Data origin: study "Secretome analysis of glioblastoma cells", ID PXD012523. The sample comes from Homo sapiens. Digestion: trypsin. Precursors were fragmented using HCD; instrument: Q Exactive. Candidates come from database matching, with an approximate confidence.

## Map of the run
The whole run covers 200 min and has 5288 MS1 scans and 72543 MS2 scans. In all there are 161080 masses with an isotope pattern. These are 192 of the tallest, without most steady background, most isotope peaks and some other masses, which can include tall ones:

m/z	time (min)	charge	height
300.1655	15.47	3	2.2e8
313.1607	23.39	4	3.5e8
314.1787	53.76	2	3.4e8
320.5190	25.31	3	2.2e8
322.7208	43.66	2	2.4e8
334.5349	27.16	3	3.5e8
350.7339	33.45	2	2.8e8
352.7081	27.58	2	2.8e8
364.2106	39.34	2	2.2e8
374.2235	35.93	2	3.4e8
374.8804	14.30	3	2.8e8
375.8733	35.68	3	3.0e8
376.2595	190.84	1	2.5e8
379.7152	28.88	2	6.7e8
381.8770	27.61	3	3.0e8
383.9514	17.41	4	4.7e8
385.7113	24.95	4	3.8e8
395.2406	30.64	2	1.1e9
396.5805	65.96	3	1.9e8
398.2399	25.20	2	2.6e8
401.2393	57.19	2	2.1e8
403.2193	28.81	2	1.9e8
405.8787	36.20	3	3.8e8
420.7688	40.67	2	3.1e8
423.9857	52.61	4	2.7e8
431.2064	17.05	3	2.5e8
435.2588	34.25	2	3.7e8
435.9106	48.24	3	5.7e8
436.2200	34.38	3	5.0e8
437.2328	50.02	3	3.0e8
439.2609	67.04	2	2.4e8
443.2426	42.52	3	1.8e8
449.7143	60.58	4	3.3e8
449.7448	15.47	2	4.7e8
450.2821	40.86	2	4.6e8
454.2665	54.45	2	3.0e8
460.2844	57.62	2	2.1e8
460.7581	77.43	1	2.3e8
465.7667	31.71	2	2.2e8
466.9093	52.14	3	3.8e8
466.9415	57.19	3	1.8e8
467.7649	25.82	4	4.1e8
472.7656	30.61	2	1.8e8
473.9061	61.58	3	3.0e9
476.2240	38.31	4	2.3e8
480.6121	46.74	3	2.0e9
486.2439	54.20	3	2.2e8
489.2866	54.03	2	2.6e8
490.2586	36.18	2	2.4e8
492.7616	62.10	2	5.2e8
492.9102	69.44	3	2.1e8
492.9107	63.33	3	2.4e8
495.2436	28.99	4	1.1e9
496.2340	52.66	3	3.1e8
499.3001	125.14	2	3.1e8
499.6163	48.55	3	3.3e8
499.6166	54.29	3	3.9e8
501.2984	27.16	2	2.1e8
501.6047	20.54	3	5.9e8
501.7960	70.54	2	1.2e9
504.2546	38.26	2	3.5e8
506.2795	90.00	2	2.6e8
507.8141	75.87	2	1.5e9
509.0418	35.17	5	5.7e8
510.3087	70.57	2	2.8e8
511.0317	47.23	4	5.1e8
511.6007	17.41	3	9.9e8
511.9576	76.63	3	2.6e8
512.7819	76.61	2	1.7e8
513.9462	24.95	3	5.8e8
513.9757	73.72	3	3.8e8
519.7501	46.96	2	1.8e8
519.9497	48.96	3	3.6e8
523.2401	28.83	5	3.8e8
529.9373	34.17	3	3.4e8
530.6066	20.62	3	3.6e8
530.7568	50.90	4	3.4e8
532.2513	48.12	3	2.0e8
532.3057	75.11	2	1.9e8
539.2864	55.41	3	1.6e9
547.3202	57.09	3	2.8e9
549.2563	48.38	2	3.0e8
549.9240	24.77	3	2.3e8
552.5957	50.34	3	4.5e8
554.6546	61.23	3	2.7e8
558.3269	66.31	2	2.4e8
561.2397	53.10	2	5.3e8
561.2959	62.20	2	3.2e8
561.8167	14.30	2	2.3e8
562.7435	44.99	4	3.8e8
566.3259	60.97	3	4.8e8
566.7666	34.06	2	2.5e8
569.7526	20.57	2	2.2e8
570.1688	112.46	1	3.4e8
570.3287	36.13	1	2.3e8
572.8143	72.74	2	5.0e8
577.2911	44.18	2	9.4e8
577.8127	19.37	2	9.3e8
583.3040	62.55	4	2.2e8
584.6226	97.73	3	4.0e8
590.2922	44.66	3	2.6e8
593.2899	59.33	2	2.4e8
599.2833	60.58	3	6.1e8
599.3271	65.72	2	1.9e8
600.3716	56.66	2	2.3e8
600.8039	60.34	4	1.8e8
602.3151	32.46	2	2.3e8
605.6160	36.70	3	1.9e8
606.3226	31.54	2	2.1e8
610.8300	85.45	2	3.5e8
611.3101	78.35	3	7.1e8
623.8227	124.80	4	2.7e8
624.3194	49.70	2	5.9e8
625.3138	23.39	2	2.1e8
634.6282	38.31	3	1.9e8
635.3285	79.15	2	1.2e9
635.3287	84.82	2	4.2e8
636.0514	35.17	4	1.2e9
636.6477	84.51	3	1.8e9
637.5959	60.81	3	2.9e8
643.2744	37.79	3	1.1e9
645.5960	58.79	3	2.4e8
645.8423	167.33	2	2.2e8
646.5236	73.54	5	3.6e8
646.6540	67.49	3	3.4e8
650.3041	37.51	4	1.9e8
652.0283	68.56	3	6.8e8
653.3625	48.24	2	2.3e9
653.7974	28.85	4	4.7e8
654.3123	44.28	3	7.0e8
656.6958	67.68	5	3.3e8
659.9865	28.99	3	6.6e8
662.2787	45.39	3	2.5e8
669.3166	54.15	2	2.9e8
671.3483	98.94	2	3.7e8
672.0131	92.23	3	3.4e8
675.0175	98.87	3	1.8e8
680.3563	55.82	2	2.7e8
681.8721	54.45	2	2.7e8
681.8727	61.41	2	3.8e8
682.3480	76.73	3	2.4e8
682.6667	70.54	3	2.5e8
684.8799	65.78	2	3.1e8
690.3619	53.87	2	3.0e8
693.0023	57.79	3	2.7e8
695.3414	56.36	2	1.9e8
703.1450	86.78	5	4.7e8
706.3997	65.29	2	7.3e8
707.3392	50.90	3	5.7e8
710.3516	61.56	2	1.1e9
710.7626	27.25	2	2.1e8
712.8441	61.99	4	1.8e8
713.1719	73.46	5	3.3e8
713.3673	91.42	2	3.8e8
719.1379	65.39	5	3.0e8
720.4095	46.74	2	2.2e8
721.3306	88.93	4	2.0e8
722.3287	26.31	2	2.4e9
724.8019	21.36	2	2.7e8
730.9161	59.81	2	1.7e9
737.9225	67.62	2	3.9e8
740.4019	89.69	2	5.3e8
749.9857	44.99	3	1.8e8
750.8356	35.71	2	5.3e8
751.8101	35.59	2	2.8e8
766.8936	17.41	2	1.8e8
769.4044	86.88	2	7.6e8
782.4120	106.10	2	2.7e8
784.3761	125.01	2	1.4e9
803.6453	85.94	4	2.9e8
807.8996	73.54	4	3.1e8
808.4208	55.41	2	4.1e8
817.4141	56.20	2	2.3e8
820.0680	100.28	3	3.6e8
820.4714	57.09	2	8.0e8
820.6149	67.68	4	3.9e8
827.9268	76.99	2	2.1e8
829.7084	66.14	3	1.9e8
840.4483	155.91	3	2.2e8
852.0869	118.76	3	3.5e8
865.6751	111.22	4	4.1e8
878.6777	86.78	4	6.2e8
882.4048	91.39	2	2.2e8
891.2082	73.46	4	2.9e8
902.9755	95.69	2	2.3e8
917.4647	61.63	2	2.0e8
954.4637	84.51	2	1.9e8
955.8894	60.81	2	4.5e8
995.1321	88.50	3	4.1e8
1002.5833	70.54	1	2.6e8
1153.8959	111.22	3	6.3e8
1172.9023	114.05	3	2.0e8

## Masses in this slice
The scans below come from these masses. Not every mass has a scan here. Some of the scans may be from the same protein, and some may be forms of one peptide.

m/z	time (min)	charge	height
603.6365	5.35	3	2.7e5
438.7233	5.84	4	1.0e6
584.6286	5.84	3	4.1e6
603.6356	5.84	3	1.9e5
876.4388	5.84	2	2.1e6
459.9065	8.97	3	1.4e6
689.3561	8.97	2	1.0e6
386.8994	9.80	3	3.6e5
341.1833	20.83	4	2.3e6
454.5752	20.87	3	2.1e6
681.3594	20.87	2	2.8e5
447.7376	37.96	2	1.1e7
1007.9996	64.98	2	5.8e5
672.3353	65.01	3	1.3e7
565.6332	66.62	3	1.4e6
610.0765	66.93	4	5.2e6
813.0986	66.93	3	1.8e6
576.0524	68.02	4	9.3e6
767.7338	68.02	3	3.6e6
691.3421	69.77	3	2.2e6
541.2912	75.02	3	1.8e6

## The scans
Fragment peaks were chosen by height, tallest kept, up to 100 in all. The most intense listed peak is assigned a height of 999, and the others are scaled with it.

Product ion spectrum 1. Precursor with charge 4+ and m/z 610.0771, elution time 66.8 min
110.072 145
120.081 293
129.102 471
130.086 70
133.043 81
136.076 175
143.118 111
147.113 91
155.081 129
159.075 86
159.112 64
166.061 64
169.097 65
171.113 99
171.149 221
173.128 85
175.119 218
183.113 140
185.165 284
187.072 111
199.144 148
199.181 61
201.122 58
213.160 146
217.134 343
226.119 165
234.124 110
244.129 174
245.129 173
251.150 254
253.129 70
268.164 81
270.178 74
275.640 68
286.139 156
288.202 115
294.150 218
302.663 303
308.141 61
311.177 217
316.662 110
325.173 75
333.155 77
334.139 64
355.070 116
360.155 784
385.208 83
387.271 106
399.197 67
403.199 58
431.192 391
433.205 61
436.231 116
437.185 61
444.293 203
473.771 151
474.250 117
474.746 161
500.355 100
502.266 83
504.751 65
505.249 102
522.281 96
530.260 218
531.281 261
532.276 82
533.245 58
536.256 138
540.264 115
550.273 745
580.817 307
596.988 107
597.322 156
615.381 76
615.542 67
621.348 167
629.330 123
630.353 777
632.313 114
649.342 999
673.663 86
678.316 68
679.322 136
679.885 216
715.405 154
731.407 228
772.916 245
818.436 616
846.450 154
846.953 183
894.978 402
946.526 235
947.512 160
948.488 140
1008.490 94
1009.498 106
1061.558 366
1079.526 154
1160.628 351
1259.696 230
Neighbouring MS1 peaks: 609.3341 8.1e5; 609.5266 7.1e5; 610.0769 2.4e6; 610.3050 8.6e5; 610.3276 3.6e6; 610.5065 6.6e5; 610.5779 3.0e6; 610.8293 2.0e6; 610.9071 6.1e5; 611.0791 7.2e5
Ion assignments:
175.119: y_1+
288.202: y_2+
387.271: y_3+
444.293: y_4+
630.353: y_6+
731.407: y_7+
818.436: y_8+
946.526: y_9+
473.771: y_9++
1061.558: y_10+
531.281: y_10++
1160.628: y_11+
580.817: y_11++
1259.696: y_12+
679.885: y_13++
715.405: y_14++
772.916: y_15++
846.450: y_16++
894.978: y_17++
596.988: y_17+++
251.150: b_2+
436.231: b_4+
550.273: b_5+
275.640: b_5++
649.342: b_6+
325.173: b_6++
1008.490: b_9+
504.751: b_9++
1079.526: b_10+
540.264: b_10++
522.281: y_10-H2O++
621.348: y_12-H2O++
533.245: b_5-NH3+
632.313: b_6-NH3+
316.662: b_6-NH3++
143.118: int AV-CO
159.075: int TG
171.113: int AV
171.149: int VV-CO
185.165: int VI-CO
187.072: int DA
199.144: int VV
213.160: int VI
217.134: int PF-CO
244.129: int DK
245.129: int PF
286.139: int DAV
334.139: int FDA
360.155: int PFD
385.208: int DAVV
399.197: int GQNV
431.192: int PFDA
433.205: int FDAV
437.185: int HGQN
530.260: int PFDAV
629.330: int PFDAVV
110.072: imm H
120.081: imm F
597.322: y_17+++ isotope
846.953: y_16++ isotope
1009.498: b_9+ isotope
Peptide: IHGQNVPFDAVVVDKSTGEGVIR
Estimated confidence: high
Source protein: Calsyntenin-1 (CLSTN1, O94985)

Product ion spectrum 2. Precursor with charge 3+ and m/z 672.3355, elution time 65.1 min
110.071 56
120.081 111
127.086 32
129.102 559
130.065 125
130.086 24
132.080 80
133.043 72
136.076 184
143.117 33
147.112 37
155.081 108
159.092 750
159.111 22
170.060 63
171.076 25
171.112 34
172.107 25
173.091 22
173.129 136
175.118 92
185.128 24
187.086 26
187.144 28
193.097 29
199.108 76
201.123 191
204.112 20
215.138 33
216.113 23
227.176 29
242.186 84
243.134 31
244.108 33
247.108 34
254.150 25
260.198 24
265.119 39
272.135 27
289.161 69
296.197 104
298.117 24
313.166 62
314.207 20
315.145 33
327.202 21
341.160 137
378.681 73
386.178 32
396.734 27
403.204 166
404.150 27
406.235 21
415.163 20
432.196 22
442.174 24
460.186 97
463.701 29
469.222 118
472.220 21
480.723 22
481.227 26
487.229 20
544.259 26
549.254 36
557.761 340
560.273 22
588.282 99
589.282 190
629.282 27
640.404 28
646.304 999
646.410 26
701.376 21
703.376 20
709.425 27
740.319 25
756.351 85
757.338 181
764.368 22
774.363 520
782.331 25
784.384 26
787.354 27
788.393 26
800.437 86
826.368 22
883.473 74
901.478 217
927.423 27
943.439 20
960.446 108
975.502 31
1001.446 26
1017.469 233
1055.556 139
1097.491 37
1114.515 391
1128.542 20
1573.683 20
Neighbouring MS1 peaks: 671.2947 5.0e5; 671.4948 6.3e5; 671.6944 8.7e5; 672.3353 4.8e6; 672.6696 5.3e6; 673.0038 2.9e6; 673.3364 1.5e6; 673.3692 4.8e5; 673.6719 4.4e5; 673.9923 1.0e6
Ion assignments:
175.118: y_1+
289.161: y_2+
403.204: y_3+
589.282: y_4+
646.304: y_5+
774.363: y_6+
960.446: y_7+
480.723: y_7++
1017.469: y_8+
1114.515: y_9+
557.761: y_9++
1573.683: y_13+
787.354: y_13++
201.123: b_2+
314.207: b_3+
640.404: b_6+
800.437: b_7+
901.478: b_8+
1055.556: b_10+
272.135: y_2-NH3+
386.178: y_3-NH3+
629.282: y_5-NH3+
315.145: y_5-NH3++
757.338: y_6-NH3+
1097.491: y_9-NH3+
549.254: y_9-NH3++
296.197: b_3-H2O+
883.473: b_8-H2O+
173.129: a_2+
127.086: int PG-CO
155.081: int PG
171.112: int PT-CO
199.108: int PT
216.113: int GW-CO
242.186: int IK
244.108: int GW
327.202: int KPT
341.160: int PGW
460.186: int PTC(cam)T
469.222: int PGWQ
487.229: int KPTC(cam)
133.043: imm C(cam)
159.092: imm W
481.227: y_7++ isotope
Peptide: ISIKPTC(cam)TPGWQGWNNR
Estimated confidence: high
Source protein: Calsyntenin-1 (CLSTN1, O94985)

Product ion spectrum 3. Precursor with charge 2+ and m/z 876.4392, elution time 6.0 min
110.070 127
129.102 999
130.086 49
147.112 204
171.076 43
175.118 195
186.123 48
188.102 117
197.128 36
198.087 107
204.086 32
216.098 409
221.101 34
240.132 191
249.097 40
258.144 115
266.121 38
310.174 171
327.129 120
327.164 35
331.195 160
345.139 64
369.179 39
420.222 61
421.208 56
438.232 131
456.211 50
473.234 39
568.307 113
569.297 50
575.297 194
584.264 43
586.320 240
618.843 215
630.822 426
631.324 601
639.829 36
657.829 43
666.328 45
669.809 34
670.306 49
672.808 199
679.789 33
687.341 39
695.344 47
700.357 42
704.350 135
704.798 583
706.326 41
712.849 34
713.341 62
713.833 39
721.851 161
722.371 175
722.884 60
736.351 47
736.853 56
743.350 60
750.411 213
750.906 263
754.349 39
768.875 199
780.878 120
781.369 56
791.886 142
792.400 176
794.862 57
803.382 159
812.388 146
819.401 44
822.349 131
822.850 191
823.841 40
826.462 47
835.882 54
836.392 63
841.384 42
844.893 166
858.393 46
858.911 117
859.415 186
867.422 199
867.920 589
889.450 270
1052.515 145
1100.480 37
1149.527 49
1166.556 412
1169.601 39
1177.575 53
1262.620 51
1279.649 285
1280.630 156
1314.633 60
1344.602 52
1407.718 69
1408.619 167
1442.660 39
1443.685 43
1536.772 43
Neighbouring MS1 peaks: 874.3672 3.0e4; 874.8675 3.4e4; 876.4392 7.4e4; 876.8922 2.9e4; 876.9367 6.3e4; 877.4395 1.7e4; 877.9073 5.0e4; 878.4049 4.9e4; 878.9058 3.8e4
Ion assignments:
147.112: y_1+
310.174: y_2+
438.232: y_3+
575.297: y_4+
889.450: y_7+
1052.515: y_8+
1166.556: y_9+
1279.649: y_10+
1407.718: y_11+
1536.772: y_12+
216.098: b_2+
345.139: b_3+
473.234: b_4+
586.320: b_5+
700.357: b_6+
1177.575: b_10+
1314.633: b_11+
657.829: b_11++
721.851: b_12++
803.382: b_13++
129.102: y_1-H2O+
130.086: y_1-NH3+
420.222: y_3-H2O+
421.208: y_3-NH3+
1149.527: y_9-NH3+
1262.620: y_10-NH3+
631.324: y_10-H2O++
198.087: b_2-H2O+
327.129: b_3-H2O+
456.211: b_4-NH3+
568.307: b_5-H2O+
569.297: b_5-NH3+
712.849: b_12-H2O++
713.341: b_12-NH3++
794.862: b_13-NH3++
188.102: a_2+
867.422: parent-H2O++
867.920: parent-NH3++
186.123: int GK
240.132: int EK-H2O
258.144: int EK
110.070: imm H
Peptide: NTEKLNYGKEHQYK
Estimated confidence: high
Source protein: Calsyntenin-1 (CLSTN1, O94985)

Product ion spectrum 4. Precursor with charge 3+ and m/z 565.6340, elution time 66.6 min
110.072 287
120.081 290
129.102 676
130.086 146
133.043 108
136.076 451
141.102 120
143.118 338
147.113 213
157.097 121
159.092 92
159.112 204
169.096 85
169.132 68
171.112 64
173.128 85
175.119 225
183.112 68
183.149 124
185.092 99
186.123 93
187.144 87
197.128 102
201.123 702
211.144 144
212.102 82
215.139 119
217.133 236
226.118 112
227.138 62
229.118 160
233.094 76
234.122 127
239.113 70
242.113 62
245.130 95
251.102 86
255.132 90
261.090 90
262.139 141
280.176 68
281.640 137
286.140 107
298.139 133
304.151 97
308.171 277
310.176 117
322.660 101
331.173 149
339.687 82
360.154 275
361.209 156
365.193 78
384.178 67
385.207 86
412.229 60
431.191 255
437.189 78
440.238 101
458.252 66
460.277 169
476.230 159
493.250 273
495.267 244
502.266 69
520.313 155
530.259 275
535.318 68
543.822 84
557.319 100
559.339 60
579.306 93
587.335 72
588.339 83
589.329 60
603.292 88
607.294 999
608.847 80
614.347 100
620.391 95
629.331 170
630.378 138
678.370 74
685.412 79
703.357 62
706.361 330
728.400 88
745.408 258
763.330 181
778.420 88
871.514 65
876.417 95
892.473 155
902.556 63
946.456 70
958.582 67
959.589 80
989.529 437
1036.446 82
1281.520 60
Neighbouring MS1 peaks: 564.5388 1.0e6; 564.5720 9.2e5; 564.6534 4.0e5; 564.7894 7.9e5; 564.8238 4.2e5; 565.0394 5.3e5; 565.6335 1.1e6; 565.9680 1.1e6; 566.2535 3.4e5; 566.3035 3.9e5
Ion assignments:
147.113: y_1+
262.139: y_2+
361.209: y_3+
460.277: y_4+
559.339: y_5+
280.176: y_5++
630.378: y_6+
745.408: y_7+
892.473: y_8+
989.529: y_9+
495.267: y_9++
171.112: b_1+
308.171: b_2+
365.193: b_3+
493.250: b_4+
607.294: b_5+
304.151: b_5++
706.361: b_6+
129.102: y_1-H2O+
130.086: y_1-NH3+
143.118: a_1+
678.370: a_6+
286.140: int DAV
360.154: int PFD
385.207: int DAVV
431.191: int PFDA
437.189: int HGQN
530.259: int PFDAV
629.331: int PFDAVV
110.072: imm H
120.081: imm F
Peptide: (cam)-IHGQNVPFDAVVVDK
Estimated confidence: medium
Other candidates: IH(cam)GQNVPFDAVVVDK - very low
The site of the modification is ambiguous.
Source protein: Calsyntenin-1 (CLSTN1, O94985)

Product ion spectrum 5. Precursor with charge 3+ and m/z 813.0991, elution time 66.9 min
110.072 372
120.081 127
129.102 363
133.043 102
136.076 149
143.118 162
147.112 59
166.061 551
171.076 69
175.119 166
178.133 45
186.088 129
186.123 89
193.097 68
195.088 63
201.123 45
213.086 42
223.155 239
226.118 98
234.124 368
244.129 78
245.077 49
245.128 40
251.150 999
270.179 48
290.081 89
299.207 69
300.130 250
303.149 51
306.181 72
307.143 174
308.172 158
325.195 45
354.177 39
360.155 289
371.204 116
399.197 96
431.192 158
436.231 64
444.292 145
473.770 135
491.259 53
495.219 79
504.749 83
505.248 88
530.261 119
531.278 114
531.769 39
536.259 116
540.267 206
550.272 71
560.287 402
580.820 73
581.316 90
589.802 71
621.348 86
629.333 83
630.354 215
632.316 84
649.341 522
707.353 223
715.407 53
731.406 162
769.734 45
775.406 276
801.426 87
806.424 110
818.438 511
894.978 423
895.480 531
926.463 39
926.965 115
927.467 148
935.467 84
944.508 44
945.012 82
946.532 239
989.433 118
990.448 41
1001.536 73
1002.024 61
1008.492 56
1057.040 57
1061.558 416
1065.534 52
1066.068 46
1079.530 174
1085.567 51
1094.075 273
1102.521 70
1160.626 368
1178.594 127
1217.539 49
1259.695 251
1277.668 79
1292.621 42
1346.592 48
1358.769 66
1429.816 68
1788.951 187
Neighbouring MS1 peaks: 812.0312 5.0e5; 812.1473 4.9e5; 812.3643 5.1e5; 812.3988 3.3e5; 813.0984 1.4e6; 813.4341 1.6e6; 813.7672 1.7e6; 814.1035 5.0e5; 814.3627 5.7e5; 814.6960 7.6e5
Same neutral mass as scan 1, in a different charge state and at about the same time. The peaks in common include scan 1's y_9++, y_10+, y_10++, y_11+, y_11++, y_12+, y_14++ and y_17++.
Ion assignments:
175.119: y_1+
444.292: y_4+
630.354: y_6+
731.406: y_7+
818.438: y_8+
946.532: y_9+
473.770: y_9++
1061.558: y_10+
531.278: y_10++
1160.626: y_11+
580.820: y_11++
1259.695: y_12+
1358.769: y_13+
715.407: y_14++
1788.951: y_17+
894.978: y_17++
944.508: y_18++
1001.536: y_19++
1094.075: y_21++
775.406: y_22+++
251.150: b_2+
308.172: b_3+
436.231: b_4+
550.272: b_5+
649.341: b_6+
1008.492: b_9+
504.749: b_9++
1079.530: b_10+
540.267: b_10++
1178.594: b_11+
589.802: b_11++
1277.668: b_12+
621.348: y_12-H2O++
1085.567: y_21-NH3++
632.316: b_6-NH3+
801.426: b_15-H2O++
223.155: a_2+
186.088: int GQ
195.088: int HG
244.129: int DK
245.128: int PF
270.179: int AVV
300.130: int GQN
360.155: int PFD
399.197: int GQNV
431.192: int PFDA
530.261: int PFDAV
629.333: int PFDAVV
110.072: imm H
120.081: imm F
505.248: b_9++ isotope
581.316: y_11++ isotope
895.480: y_17++ isotope
945.012: y_18++ isotope
Peptide: IHGQNVPFDAVVVDKSTGEGVIR
Estimated confidence: high
Source protein: Calsyntenin-1 (CLSTN1, O94985)

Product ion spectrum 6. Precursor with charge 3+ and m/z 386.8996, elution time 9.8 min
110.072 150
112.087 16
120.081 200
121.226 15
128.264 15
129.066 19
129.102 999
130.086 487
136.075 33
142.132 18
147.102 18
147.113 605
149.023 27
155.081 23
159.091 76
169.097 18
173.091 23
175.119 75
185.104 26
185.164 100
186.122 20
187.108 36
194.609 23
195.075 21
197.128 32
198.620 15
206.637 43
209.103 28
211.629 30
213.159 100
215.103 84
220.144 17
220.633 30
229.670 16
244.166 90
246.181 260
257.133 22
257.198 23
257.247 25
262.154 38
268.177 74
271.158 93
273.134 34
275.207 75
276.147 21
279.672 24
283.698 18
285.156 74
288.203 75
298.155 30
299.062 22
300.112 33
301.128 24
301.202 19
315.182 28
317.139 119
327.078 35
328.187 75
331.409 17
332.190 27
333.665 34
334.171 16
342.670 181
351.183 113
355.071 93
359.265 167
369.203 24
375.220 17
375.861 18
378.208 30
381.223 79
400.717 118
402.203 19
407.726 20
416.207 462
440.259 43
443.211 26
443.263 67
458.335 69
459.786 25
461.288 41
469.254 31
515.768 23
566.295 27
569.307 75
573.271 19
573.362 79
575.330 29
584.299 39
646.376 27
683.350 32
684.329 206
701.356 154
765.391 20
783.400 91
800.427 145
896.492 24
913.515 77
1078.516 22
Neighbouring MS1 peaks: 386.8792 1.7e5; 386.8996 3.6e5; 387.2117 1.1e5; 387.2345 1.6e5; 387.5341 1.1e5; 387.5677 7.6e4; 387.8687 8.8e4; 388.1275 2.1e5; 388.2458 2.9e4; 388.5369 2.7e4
Ion assignments:
147.113: y_1+
246.181: y_2+
359.265: y_3+
458.335: y_4+
229.670: y_4++
573.362: y_5+
701.356: b_6+
351.183: b_6++
800.427: b_7+
400.717: b_7++
913.515: b_8+
129.102: y_1-H2O+
130.086: y_1-NH3+
268.177: b_2-NH3+
440.259: b_4-NH3+
220.144: b_4-H2O++
220.633: b_4-NH3++
569.307: b_5-NH3+
285.156: b_5-NH3++
683.350: b_6-H2O+
684.329: b_6-NH3+
342.670: b_6-NH3++
783.400: b_7-NH3+
896.492: b_8-NH3+
381.223: parent-NH3+++
155.081: int AT-H2O
173.091: int AT
185.164: int VL-CO
187.108: int DV-CO
213.159: int VL
215.103: int DV
328.187: int DVL
112.087: imm R-NH3
Peptide: KRATEDVLVK
Estimated confidence: high
Source protein: Calsyntenin-1 (CLSTN1, O94985)

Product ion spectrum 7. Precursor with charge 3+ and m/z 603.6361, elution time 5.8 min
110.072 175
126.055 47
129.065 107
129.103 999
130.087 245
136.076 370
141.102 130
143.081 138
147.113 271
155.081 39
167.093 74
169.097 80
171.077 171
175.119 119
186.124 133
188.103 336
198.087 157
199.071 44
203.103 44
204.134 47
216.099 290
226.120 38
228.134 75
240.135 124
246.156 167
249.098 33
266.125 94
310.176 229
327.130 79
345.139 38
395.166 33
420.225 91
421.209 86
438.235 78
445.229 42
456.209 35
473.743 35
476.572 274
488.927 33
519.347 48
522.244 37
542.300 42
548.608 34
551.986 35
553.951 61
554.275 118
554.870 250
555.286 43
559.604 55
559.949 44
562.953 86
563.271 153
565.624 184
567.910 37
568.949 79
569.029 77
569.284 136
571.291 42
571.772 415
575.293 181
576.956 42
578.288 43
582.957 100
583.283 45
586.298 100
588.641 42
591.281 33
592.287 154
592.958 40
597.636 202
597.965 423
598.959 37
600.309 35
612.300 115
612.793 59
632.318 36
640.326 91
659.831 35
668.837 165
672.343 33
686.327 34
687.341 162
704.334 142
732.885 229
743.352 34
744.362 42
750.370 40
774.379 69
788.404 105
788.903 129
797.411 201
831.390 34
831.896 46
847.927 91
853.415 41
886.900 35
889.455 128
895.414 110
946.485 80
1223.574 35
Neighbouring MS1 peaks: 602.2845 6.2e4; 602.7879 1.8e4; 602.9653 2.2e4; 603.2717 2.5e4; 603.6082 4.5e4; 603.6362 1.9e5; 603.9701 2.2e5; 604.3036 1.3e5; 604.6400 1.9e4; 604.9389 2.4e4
Against scan 3, this peptide measures about 57.02 Da heavier. Shared peaks include that scan's b_2+, b_3+, y_1+, y_2+, y_3+ and y_4+. Shifted by that mass, divided by the ion's charge: scan 3's b_11++ to 686.327, b_12++ to 750.370, b_13++ to 831.896, y_7+ to 946.485, y_9+ to 1223.574.
Ion assignments:
147.113: y_1+
310.176: y_2+
438.235: y_3+
575.293: y_4+
704.334: y_5+
889.455: y_6+
445.229: y_6++
946.485: y_7+
473.743: y_7++
1223.574: y_9+
612.300: y_9++
668.837: y_10++
732.885: y_11++
488.927: y_11+++
797.411: y_12++
847.927: y_13++
565.624: y_13+++
216.099: b_2+
345.139: b_3+
686.327: b_11++
750.370: b_12++
831.896: b_13++
129.103: y_1-H2O+
130.087: y_1-NH3+
420.225: y_3-H2O+
421.209: y_3-NH3+
659.831: y_10-H2O++
788.404: y_12-H2O++
788.903: y_12-NH3++
198.087: b_2-H2O+
199.071: b_2-NH3+
327.130: b_3-H2O+
456.209: b_4-NH3+
569.284: b_5-NH3+
188.103: a_2+
597.636: parent-H2O+++
597.965: parent-NH3+++
228.134: int LN
266.125: int HQ
395.166: int EHQ
110.072: imm H
136.076: imm Y
Peptide: NTEKLNYGK(cam)EHQYK
Estimated confidence: medium
Other candidates: NTEKLNYGKEH(cam)QYK - very low
The site of the modification is ambiguous.
Source protein: Calsyntenin-1 (CLSTN1, O94985)

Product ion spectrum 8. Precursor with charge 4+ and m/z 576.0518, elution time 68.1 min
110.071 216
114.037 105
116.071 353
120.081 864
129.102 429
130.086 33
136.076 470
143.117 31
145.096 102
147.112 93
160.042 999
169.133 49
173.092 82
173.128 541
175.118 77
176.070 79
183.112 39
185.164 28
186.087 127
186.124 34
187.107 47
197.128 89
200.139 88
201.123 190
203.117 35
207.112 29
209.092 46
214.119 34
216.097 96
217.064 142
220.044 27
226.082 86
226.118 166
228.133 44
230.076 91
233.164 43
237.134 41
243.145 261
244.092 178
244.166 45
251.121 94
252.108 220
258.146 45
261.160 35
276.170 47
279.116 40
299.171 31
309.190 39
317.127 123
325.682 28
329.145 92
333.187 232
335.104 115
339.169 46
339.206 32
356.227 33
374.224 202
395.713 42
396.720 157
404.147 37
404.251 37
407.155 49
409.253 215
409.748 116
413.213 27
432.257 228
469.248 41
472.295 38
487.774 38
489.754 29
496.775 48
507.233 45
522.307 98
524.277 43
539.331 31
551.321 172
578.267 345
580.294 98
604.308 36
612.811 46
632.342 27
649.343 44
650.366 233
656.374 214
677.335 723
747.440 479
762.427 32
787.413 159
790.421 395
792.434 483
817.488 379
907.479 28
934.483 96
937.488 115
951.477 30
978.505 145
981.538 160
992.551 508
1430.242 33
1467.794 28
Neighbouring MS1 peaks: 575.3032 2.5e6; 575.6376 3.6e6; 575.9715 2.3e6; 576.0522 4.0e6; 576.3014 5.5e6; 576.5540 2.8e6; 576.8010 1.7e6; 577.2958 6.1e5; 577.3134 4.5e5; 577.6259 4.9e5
Ion assignments:
147.112: y_1+
404.251: y_3+
551.321: y_4+
747.440: y_6+
374.224: y_6++
409.748: y_7++
981.538: y_8+
612.811: y_10++
173.092: b_2+
522.307: b_5+
650.366: b_6+
325.682: b_6++
978.505: b_9+
489.754: b_9++
129.102: y_1-H2O+
130.086: y_1-NH3+
258.146: y_2-H2O+
604.308: y_10-NH3++
632.342: b_6-H2O+
145.096: a_2+
244.166: a_3+
329.145: int VND
407.155: int NEY
472.295: int PVFK
110.071: imm H
120.081: imm F
136.076: imm Y
Peptide: ATVHIQVNDVNEYAPVFKEK
Estimated confidence: high
Source protein: Calsyntenin-1 (CLSTN1, O94985)

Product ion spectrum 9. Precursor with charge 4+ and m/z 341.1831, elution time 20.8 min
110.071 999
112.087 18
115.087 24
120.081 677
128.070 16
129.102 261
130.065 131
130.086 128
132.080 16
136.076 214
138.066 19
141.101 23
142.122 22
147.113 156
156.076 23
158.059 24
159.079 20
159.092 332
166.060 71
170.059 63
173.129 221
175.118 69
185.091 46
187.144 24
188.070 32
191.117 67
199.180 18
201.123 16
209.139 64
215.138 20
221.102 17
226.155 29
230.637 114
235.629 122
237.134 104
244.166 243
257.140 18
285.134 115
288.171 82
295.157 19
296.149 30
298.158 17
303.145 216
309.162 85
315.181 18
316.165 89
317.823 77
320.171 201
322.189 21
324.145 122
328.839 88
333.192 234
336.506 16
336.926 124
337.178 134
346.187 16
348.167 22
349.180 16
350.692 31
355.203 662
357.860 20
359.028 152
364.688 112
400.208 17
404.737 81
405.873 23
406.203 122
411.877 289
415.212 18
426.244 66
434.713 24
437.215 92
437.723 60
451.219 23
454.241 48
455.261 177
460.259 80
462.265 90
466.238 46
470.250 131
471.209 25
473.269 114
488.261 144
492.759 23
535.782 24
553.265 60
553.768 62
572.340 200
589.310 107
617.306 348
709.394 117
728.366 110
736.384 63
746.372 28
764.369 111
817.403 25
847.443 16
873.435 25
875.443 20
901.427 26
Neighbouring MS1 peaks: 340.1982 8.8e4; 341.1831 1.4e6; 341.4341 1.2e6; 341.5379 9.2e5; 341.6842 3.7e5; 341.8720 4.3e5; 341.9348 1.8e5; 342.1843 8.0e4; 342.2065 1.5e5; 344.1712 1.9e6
Ion assignments:
147.113: y_1+
333.192: y_2+
470.250: y_3+
235.629: y_3++
309.162: y_4++
746.372: y_5+
817.403: y_6+
535.782: y_8++
617.306: y_9++
411.877: y_9+++
298.158: b_7+++
405.873: b_9+++
129.102: y_1-H2O+
130.086: y_1-NH3+
315.181: y_2-H2O+
316.165: y_2-NH3+
728.366: b_6-NH3+
364.688: b_6-NH3++
875.443: b_7-NH3+
336.926: parent-NH3++++
257.140: int FH-CO
285.134: int FH
296.149: int HW-CO
320.171: int YR
324.145: int HW
454.241: int RPAE
488.261: int YRPA
110.071: imm H
112.087: imm R-NH3
120.081: imm F
136.076: imm Y
159.092: imm W
337.178: parent-NH3++++ isotope
Peptide: KYRPAEFHWK
Estimated confidence: high
Source protein: Calsyntenin-1 (CLSTN1, O94985)

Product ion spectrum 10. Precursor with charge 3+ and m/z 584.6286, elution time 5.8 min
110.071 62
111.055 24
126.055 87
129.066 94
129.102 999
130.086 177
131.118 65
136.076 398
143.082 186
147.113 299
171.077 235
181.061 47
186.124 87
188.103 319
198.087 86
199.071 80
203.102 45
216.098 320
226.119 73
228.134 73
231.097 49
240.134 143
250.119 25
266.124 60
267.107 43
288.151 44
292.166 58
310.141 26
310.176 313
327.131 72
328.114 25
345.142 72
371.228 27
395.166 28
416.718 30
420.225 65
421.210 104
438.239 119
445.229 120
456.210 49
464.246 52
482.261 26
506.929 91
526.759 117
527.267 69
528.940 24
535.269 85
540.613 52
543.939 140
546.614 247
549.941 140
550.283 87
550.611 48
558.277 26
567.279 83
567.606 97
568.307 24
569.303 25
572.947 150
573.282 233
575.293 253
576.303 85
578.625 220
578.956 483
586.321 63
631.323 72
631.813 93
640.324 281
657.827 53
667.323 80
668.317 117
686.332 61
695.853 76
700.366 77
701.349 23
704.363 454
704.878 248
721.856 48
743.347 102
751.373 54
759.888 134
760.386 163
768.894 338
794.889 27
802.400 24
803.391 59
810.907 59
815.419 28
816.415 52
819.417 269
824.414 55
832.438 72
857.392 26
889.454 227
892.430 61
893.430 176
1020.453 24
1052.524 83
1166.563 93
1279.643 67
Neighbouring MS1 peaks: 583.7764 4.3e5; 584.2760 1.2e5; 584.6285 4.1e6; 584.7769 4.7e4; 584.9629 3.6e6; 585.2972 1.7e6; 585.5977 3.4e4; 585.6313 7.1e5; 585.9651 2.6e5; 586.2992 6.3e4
The same neutral mass as scan 3, in a different charge state and at about the same time. Recurring here: scan 3's y_1+, y_2+, y_3+, y_4+, y_7+, y_8+, y_9+ and y_10+.
Ion assignments:
147.113: y_1+
310.176: y_2+
438.239: y_3+
575.293: y_4+
288.151: y_4++
832.438: y_6+
416.718: y_6++
889.454: y_7+
445.229: y_7++
1052.524: y_8+
526.759: y_8++
1166.563: y_9+
1279.643: y_10+
640.324: y_10++
704.363: y_11++
768.894: y_12++
819.417: y_13++
546.614: y_13+++
216.098: b_2+
345.142: b_3+
586.321: b_5+
700.366: b_6+
657.827: b_11++
721.856: b_12++
803.391: b_13++
129.102: y_1-H2O+
130.086: y_1-NH3+
292.166: y_2-H2O+
420.225: y_3-H2O+
421.210: y_3-NH3+
558.277: y_4-NH3+
686.332: y_5-H2O+
815.419: y_6-NH3+
631.323: y_10-H2O++
631.813: y_10-NH3++
695.853: y_11-NH3++
759.888: y_12-H2O++
760.386: y_12-NH3++
810.907: y_13-NH3++
198.087: b_2-H2O+
199.071: b_2-NH3+
327.131: b_3-H2O+
328.114: b_3-NH3+
456.210: b_4-NH3+
568.307: b_5-H2O+
569.303: b_5-NH3+
188.103: a_2+
578.625: parent-H2O+++
578.956: parent-NH3+++
186.124: int GK
203.102: int TE-CO
228.134: int LN
231.097: int TE
266.124: int HQ
267.107: int EH
371.228: int EKL
395.166: int EHQ
110.071: imm H
136.076: imm Y
Peptide: NTEKLNYGKEHQYK
Estimated confidence: high
Source protein: Calsyntenin-1 (CLSTN1, O94985)

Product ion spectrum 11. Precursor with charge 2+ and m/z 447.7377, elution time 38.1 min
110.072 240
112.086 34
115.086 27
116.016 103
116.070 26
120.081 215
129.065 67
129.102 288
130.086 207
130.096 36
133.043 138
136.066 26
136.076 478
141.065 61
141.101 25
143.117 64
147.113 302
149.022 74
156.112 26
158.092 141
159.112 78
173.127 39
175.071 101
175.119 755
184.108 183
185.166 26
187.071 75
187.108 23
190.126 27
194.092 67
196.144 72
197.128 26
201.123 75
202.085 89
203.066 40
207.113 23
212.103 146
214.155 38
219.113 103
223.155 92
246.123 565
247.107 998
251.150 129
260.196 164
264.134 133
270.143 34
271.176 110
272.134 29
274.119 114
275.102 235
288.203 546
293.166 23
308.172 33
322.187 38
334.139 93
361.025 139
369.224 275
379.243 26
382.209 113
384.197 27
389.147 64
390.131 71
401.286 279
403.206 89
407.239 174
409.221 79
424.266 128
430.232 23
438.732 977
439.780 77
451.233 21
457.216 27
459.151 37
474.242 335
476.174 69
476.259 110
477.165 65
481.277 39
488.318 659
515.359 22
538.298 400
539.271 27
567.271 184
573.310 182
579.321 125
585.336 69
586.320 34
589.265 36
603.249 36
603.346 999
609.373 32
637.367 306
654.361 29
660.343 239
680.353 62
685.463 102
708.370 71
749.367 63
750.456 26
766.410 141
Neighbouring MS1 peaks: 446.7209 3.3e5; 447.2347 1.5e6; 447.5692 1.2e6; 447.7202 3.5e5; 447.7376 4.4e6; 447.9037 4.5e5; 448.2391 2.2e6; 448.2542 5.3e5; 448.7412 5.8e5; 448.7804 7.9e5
Ion assignments:
175.119: y_1+
288.203: y_2+
401.286: y_3+
488.318: y_4+
603.346: y_5+
766.410: y_6+
158.092: y_1-NH3+
271.176: y_2-NH3+
585.336: y_5-H2O+
586.320: y_5-NH3+
274.119: b_2-H2O+
275.102: b_2-NH3+
389.147: b_3-H2O+
390.131: b_3-NH3+
476.174: b_4-H2O+
477.165: b_4-NH3+
589.265: b_5-H2O+
264.134: a_2+
438.732: parent-H2O++
173.127: int SI-CO
175.071: int DS-CO
201.123: int SI
203.066: int DS
112.086: imm R-NH3
136.076: imm Y
Peptide: QYDSILR
Estimated confidence: high
Source protein: Calsyntenin-1 (CLSTN1, O94985) (or a close relative)

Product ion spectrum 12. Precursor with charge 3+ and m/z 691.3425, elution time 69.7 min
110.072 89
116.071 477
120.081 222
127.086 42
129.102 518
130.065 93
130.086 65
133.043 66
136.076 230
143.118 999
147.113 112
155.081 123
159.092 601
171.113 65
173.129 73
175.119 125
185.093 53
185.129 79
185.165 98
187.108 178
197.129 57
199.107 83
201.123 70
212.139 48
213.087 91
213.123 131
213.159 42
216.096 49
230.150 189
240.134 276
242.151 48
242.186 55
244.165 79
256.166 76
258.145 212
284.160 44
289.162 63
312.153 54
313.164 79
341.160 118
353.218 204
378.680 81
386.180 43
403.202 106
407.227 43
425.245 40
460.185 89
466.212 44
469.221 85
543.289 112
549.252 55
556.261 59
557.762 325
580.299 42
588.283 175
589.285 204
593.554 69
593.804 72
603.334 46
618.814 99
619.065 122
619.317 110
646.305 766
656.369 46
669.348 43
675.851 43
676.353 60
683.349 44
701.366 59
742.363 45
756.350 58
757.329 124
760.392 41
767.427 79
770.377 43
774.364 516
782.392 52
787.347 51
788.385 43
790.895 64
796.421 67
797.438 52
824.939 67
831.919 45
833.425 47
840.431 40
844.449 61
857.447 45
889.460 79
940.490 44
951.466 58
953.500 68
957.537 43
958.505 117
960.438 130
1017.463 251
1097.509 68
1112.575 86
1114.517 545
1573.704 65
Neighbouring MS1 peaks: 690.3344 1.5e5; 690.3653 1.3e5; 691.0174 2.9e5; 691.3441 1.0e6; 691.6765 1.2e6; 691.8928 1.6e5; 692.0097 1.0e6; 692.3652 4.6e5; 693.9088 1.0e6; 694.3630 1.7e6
Relative to scan 2, the neutral mass is about 57.02 Da heavier. Recurring here: that scan's y_5+, y_6+, y_7+, y_8+, y_9+, y_9++, y_13+ and y_13++. Shifted by that mass: that scan's b_2+ to 258.145, b_7+ to 857.447, b_8+ to 958.505, b_10+ to 1112.575.
Ion assignments:
175.119: y_1+
289.162: y_2+
403.202: y_3+
589.285: y_4+
646.305: y_5+
774.364: y_6+
960.438: y_7+
1017.463: y_8+
1114.517: y_9+
557.762: y_9++
1573.704: y_13+
787.347: y_13++
951.466: y_16++
171.113: b_1+
258.145: b_2+
857.447: b_7+
958.505: b_8+
1112.575: b_10+
742.363: b_13++
386.180: y_3-NH3+
757.329: y_6-NH3+
549.252: y_9-NH3++
240.134: b_2-H2O+
353.218: b_3-H2O+
840.431: b_7-NH3+
940.490: b_8-H2O+
143.118: a_1+
230.150: a_2+
127.086: int PG-CO
155.081: int PG
173.129: int SI-CO
199.107: int PT
201.123: int SI
242.186: int IK
341.160: int PGW
460.185: int PTC(cam)T
469.221: int PGWQ
133.043: imm C(cam)
159.092: imm W
Peptide: (cam)-ISIKPTC(cam)TPGWQGWNNR
Estimated confidence: fairly high
Source protein: Calsyntenin-1 (CLSTN1, O94985)

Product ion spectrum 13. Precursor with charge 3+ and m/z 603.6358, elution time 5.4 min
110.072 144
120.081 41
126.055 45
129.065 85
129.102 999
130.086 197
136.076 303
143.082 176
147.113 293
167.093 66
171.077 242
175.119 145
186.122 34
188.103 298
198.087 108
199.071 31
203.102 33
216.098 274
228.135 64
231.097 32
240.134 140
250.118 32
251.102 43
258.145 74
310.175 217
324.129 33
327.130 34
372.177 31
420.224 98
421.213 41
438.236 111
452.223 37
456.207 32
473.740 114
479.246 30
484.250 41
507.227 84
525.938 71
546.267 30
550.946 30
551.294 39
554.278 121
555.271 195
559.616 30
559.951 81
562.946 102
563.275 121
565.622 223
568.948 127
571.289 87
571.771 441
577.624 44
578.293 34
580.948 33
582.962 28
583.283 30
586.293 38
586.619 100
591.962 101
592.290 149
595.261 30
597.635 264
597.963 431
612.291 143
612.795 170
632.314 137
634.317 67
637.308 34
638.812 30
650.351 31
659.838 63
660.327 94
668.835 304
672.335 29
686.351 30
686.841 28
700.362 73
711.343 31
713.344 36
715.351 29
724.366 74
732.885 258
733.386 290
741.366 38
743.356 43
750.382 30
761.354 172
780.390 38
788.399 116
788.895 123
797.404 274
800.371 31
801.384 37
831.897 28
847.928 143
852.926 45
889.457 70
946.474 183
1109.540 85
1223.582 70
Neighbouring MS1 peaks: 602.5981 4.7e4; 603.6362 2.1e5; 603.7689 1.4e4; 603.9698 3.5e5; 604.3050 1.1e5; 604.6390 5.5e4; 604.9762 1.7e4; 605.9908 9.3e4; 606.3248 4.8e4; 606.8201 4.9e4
Compared with scan 10, this peptide measures about 57.02 Da heavier. Recurring here: that scan's b_2+, b_6+, y_1+, y_2+ and y_3+. Shifted by that mass, divided by the ion's charge: that scan's b_13++ to 831.897, y_4+ to 632.314, y_6+ to 889.457, y_7+ to 946.474, y_7++ to 473.740.
Ion assignments:
147.113: y_1+
310.175: y_2+
438.236: y_3+
632.314: y_4+
761.354: y_5+
889.457: y_6+
946.474: y_7+
473.740: y_7++
1109.540: y_8+
555.271: y_8++
1223.582: y_9+
612.291: y_9++
668.835: y_10++
732.885: y_11++
797.404: y_12++
847.928: y_13++
565.622: y_13+++
216.098: b_2+
700.362: b_6+
831.897: b_13++
129.102: y_1-H2O+
130.086: y_1-NH3+
420.224: y_3-H2O+
372.177: y_5-H2O++
546.267: y_8-H2O++
660.327: y_10-NH3++
724.366: y_11-NH3++
788.399: y_12-H2O++
788.895: y_12-NH3++
198.087: b_2-H2O+
199.071: b_2-NH3+
327.130: b_3-H2O+
456.207: b_4-NH3+
741.366: b_12-H2O++
188.103: a_2+
597.635: parent-H2O+++
597.963: parent-NH3+++
186.122: int GK
203.102: int TE-CO
228.135: int LN
231.097: int TE
240.134: int EK-H2O
258.145: int EK
324.129: int EH(cam)
452.223: int KEH(cam)
110.072: imm H
136.076: imm Y
612.795: y_9++ isotope
733.386: y_11++ isotope
Peptide: NTEKLNYGKEH(cam)QYK
Estimated confidence: fairly high
Source protein: Calsyntenin-1 (CLSTN1, O94985)

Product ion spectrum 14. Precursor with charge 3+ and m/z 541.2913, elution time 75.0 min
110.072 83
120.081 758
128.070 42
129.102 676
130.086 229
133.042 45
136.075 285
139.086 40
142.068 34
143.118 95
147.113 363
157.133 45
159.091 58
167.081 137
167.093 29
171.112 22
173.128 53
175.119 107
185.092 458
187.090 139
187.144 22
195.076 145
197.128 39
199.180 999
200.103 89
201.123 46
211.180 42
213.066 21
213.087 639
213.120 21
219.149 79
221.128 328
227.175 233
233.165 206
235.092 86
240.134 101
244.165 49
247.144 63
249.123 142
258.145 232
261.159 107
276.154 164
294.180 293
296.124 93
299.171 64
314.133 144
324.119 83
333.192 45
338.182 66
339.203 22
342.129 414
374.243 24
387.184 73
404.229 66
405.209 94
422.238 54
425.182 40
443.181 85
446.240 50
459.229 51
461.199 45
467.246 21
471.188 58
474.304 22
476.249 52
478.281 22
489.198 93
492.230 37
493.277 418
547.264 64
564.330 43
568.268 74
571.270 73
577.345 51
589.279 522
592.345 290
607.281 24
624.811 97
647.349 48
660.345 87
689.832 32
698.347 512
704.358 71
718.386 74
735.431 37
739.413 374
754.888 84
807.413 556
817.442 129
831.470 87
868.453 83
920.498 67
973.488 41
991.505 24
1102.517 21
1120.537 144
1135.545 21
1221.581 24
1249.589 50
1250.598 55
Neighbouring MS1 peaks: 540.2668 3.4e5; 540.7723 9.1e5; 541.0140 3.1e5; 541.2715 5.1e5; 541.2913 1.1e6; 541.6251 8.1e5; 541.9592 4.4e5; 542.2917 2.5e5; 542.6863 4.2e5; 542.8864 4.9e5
Ion assignments:
147.113: y_1+
276.154: y_2+
492.230: y_4+
589.279: y_5+
1135.545: y_9+
568.268: y_9++
624.811: y_10++
698.347: y_11++
754.888: y_12++
227.175: b_2+
374.243: b_3+
129.102: y_1-H2O+
130.086: y_1-NH3+
258.145: y_2-H2O+
387.184: y_3-H2O+
571.270: y_5-H2O+
689.832: y_11-NH3++
199.180: a_2+
296.124: int PSE-H2O
314.133: int PSE
547.264: int FRQD
564.330: int FLFR
120.081: imm F
Peptide: LIFLFRQDPSEEK
Estimated confidence: high
Source protein: Calsyntenin-1 (CLSTN1, O94985)

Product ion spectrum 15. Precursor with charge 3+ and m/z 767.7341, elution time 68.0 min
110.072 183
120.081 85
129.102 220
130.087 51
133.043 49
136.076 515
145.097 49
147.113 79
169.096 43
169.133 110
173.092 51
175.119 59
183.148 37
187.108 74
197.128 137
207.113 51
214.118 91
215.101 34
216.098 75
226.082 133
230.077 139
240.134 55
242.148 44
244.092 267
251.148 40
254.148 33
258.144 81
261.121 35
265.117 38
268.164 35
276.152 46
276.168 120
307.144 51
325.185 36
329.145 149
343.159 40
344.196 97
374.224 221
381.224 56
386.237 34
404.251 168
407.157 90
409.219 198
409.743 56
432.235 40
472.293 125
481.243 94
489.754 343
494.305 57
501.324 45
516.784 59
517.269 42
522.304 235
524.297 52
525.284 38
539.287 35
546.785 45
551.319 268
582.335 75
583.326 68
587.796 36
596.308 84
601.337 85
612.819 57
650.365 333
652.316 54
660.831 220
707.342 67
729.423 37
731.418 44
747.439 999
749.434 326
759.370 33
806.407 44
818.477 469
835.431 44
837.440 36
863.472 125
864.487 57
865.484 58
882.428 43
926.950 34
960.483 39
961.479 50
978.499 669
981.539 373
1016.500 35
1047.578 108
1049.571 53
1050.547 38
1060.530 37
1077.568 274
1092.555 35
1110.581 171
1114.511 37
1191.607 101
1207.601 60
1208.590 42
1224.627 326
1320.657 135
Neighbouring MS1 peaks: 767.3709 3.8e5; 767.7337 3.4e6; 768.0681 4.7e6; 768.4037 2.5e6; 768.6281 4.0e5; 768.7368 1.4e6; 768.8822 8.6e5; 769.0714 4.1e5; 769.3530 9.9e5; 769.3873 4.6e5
Same neutral mass as scan 8, in a different charge state and at about the same time. The peaks in common include scan 8's y_1+, y_3+, y_4+, y_6+, y_6++, y_7++, y_8+ and y_10++.
Ion assignments:
147.113: y_1+
276.152: y_2+
404.251: y_3+
551.319: y_4+
747.439: y_6+
374.224: y_6++
818.477: y_7+
409.743: y_7++
981.539: y_8+
1110.581: y_9+
1224.627: y_10+
612.819: y_10++
173.092: b_2+
409.219: b_4+
522.304: b_5+
650.365: b_6+
749.434: b_7+
863.472: b_8+
432.235: b_8++
978.499: b_9+
489.754: b_9++
1077.568: b_10+
539.287: b_10++
1191.607: b_11+
596.308: b_11++
1320.657: b_12+
660.831: b_12++
129.102: y_1-H2O+
130.087: y_1-NH3+
258.144: y_2-H2O+
386.237: y_3-H2O+
729.423: y_6-H2O+
546.785: y_9-H2O++
1207.601: y_10-NH3+
254.148: b_3-H2O+
731.418: b_7-H2O+
960.483: b_9-H2O+
961.479: b_9-NH3+
481.243: b_9-NH3++
587.796: b_11-NH3++
652.316: b_12-NH3++
145.097: a_2+
381.224: a_4+
494.305: a_5+
1049.571: a_10+
169.096: int AP
169.133: int PV-CO
187.108: int DV-CO
197.128: int PV
214.118: int VN
215.101: int DV
216.098: int NE-CO
226.082: int NE-H2O
230.077: int ND
242.148: int IQ
244.092: int NE
251.148: int HI
268.164: int APV
276.168: int FK
329.145: int VND
343.159: int VNE
344.196: int PVF
407.157: int NEY
472.293: int PVFK
601.337: int PVFKE
110.072: imm H
120.081: imm F
136.076: imm Y
Peptide: ATVHIQVNDVNEYAPVFKEK
Estimated confidence: high
Source protein: Calsyntenin-1 (CLSTN1, O94985)

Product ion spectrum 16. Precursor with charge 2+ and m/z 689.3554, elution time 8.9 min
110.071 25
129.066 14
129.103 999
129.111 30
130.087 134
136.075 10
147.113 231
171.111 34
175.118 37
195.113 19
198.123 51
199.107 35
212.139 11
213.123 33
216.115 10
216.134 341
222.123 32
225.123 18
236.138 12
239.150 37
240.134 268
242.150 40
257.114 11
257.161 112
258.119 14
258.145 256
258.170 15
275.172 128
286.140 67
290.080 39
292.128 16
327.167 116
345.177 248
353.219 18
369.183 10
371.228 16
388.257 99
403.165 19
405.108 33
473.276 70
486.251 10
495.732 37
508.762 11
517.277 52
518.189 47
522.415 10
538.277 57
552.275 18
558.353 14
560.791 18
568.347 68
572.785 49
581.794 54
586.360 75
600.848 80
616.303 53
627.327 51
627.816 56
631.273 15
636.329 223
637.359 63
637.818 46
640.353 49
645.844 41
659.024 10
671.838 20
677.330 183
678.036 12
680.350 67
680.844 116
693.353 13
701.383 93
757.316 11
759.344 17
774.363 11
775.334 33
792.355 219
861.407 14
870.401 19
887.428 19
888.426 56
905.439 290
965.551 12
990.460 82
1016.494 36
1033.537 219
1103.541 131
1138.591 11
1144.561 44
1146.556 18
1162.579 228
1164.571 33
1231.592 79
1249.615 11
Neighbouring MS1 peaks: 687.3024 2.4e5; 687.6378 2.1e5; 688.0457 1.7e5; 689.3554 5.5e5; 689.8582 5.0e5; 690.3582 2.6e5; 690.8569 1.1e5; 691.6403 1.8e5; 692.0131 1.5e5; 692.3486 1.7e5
Ion assignments:
147.113: y_1+
275.172: y_2+
388.257: y_3+
677.330: y_5+
792.355: y_6+
905.439: y_7+
1033.537: y_8+
517.277: y_8++
1162.579: y_9+
581.794: y_9++
645.844: y_10++
216.134: b_2+
345.177: b_3+
473.276: b_4+
586.360: b_5+
701.383: b_6+
861.407: b_7+
990.460: b_8+
495.732: b_8++
1103.541: b_9+
552.275: b_9++
1231.592: b_10+
616.303: b_10++
129.103: y_1-H2O+
130.087: y_1-NH3+
257.161: y_2-H2O+
258.145: y_2-NH3+
371.228: y_3-NH3+
775.334: y_6-NH3+
887.428: y_7-H2O+
508.762: y_8-NH3++
1144.561: y_9-H2O+
572.785: y_9-H2O++
198.123: b_2-H2O+
199.107: b_2-NH3+
327.167: b_3-H2O+
568.347: b_5-H2O+
680.350: parent-H2O++
680.844: parent-NH3++
242.150: int LQ
290.080: int C(cam)E
403.165: int C(cam)EL
405.108: int DC(cam)E
518.189: int LDC(cam)E
Peptide: SKEKLDC(cam)ELQK
Estimated confidence: high
Source protein: Calsyntenin-1 (CLSTN1, O94985)

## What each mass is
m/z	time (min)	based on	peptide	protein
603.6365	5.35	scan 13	NTEKLNYGKEH(cam)QYK	CLSTN1
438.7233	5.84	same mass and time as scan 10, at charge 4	NTEKLNYGKEHQYK	CLSTN1
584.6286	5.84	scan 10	NTEKLNYGKEHQYK	CLSTN1
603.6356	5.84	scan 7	NTEKLNYGK(cam)EHQYK (site uncertain)	CLSTN1
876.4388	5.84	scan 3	NTEKLNYGKEHQYK	CLSTN1
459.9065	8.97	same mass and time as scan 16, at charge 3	SKEKLDC(cam)ELQK	CLSTN1
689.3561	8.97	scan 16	SKEKLDC(cam)ELQK	CLSTN1
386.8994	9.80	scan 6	KRATEDVLVK	CLSTN1
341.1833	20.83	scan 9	KYRPAEFHWK	CLSTN1
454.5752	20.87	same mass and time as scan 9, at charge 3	KYRPAEFHWK	CLSTN1
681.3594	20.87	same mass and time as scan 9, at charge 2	KYRPAEFHWK	CLSTN1
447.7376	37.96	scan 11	QYDSILR	CLSTN1 (or a close relative)
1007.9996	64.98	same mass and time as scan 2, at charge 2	ISIKPTC(cam)TPGWQGWNNR	CLSTN1
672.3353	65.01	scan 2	ISIKPTC(cam)TPGWQGWNNR	CLSTN1
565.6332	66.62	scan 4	(cam)-IHGQNVPFDAVVVDK (site uncertain)	CLSTN1
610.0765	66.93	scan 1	IHGQNVPFDAVVVDKSTGEGVIR	CLSTN1
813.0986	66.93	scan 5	IHGQNVPFDAVVVDKSTGEGVIR	CLSTN1
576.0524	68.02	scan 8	ATVHIQVNDVNEYAPVFKEK	CLSTN1
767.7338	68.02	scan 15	ATVHIQVNDVNEYAPVFKEK	CLSTN1
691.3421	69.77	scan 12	(cam)-ISIKPTC(cam)TPGWQGWNNR	CLSTN1
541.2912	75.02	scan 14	LIFLFRQDPSEEK	CLSTN1

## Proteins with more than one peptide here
- Scans 1, 2, 3, 4, 5, 6, 7, 8, 9, 10, 11, 12, 13, 14, 15 and 16: 10 peptides of Calsyntenin-1 (CLSTN1, O94985). These scans cover residues 89-122, 148-167, 178-184, 221-234, 245-271 and 427-449 of its 981 residues. 1 of the peptides could also come from a close relative.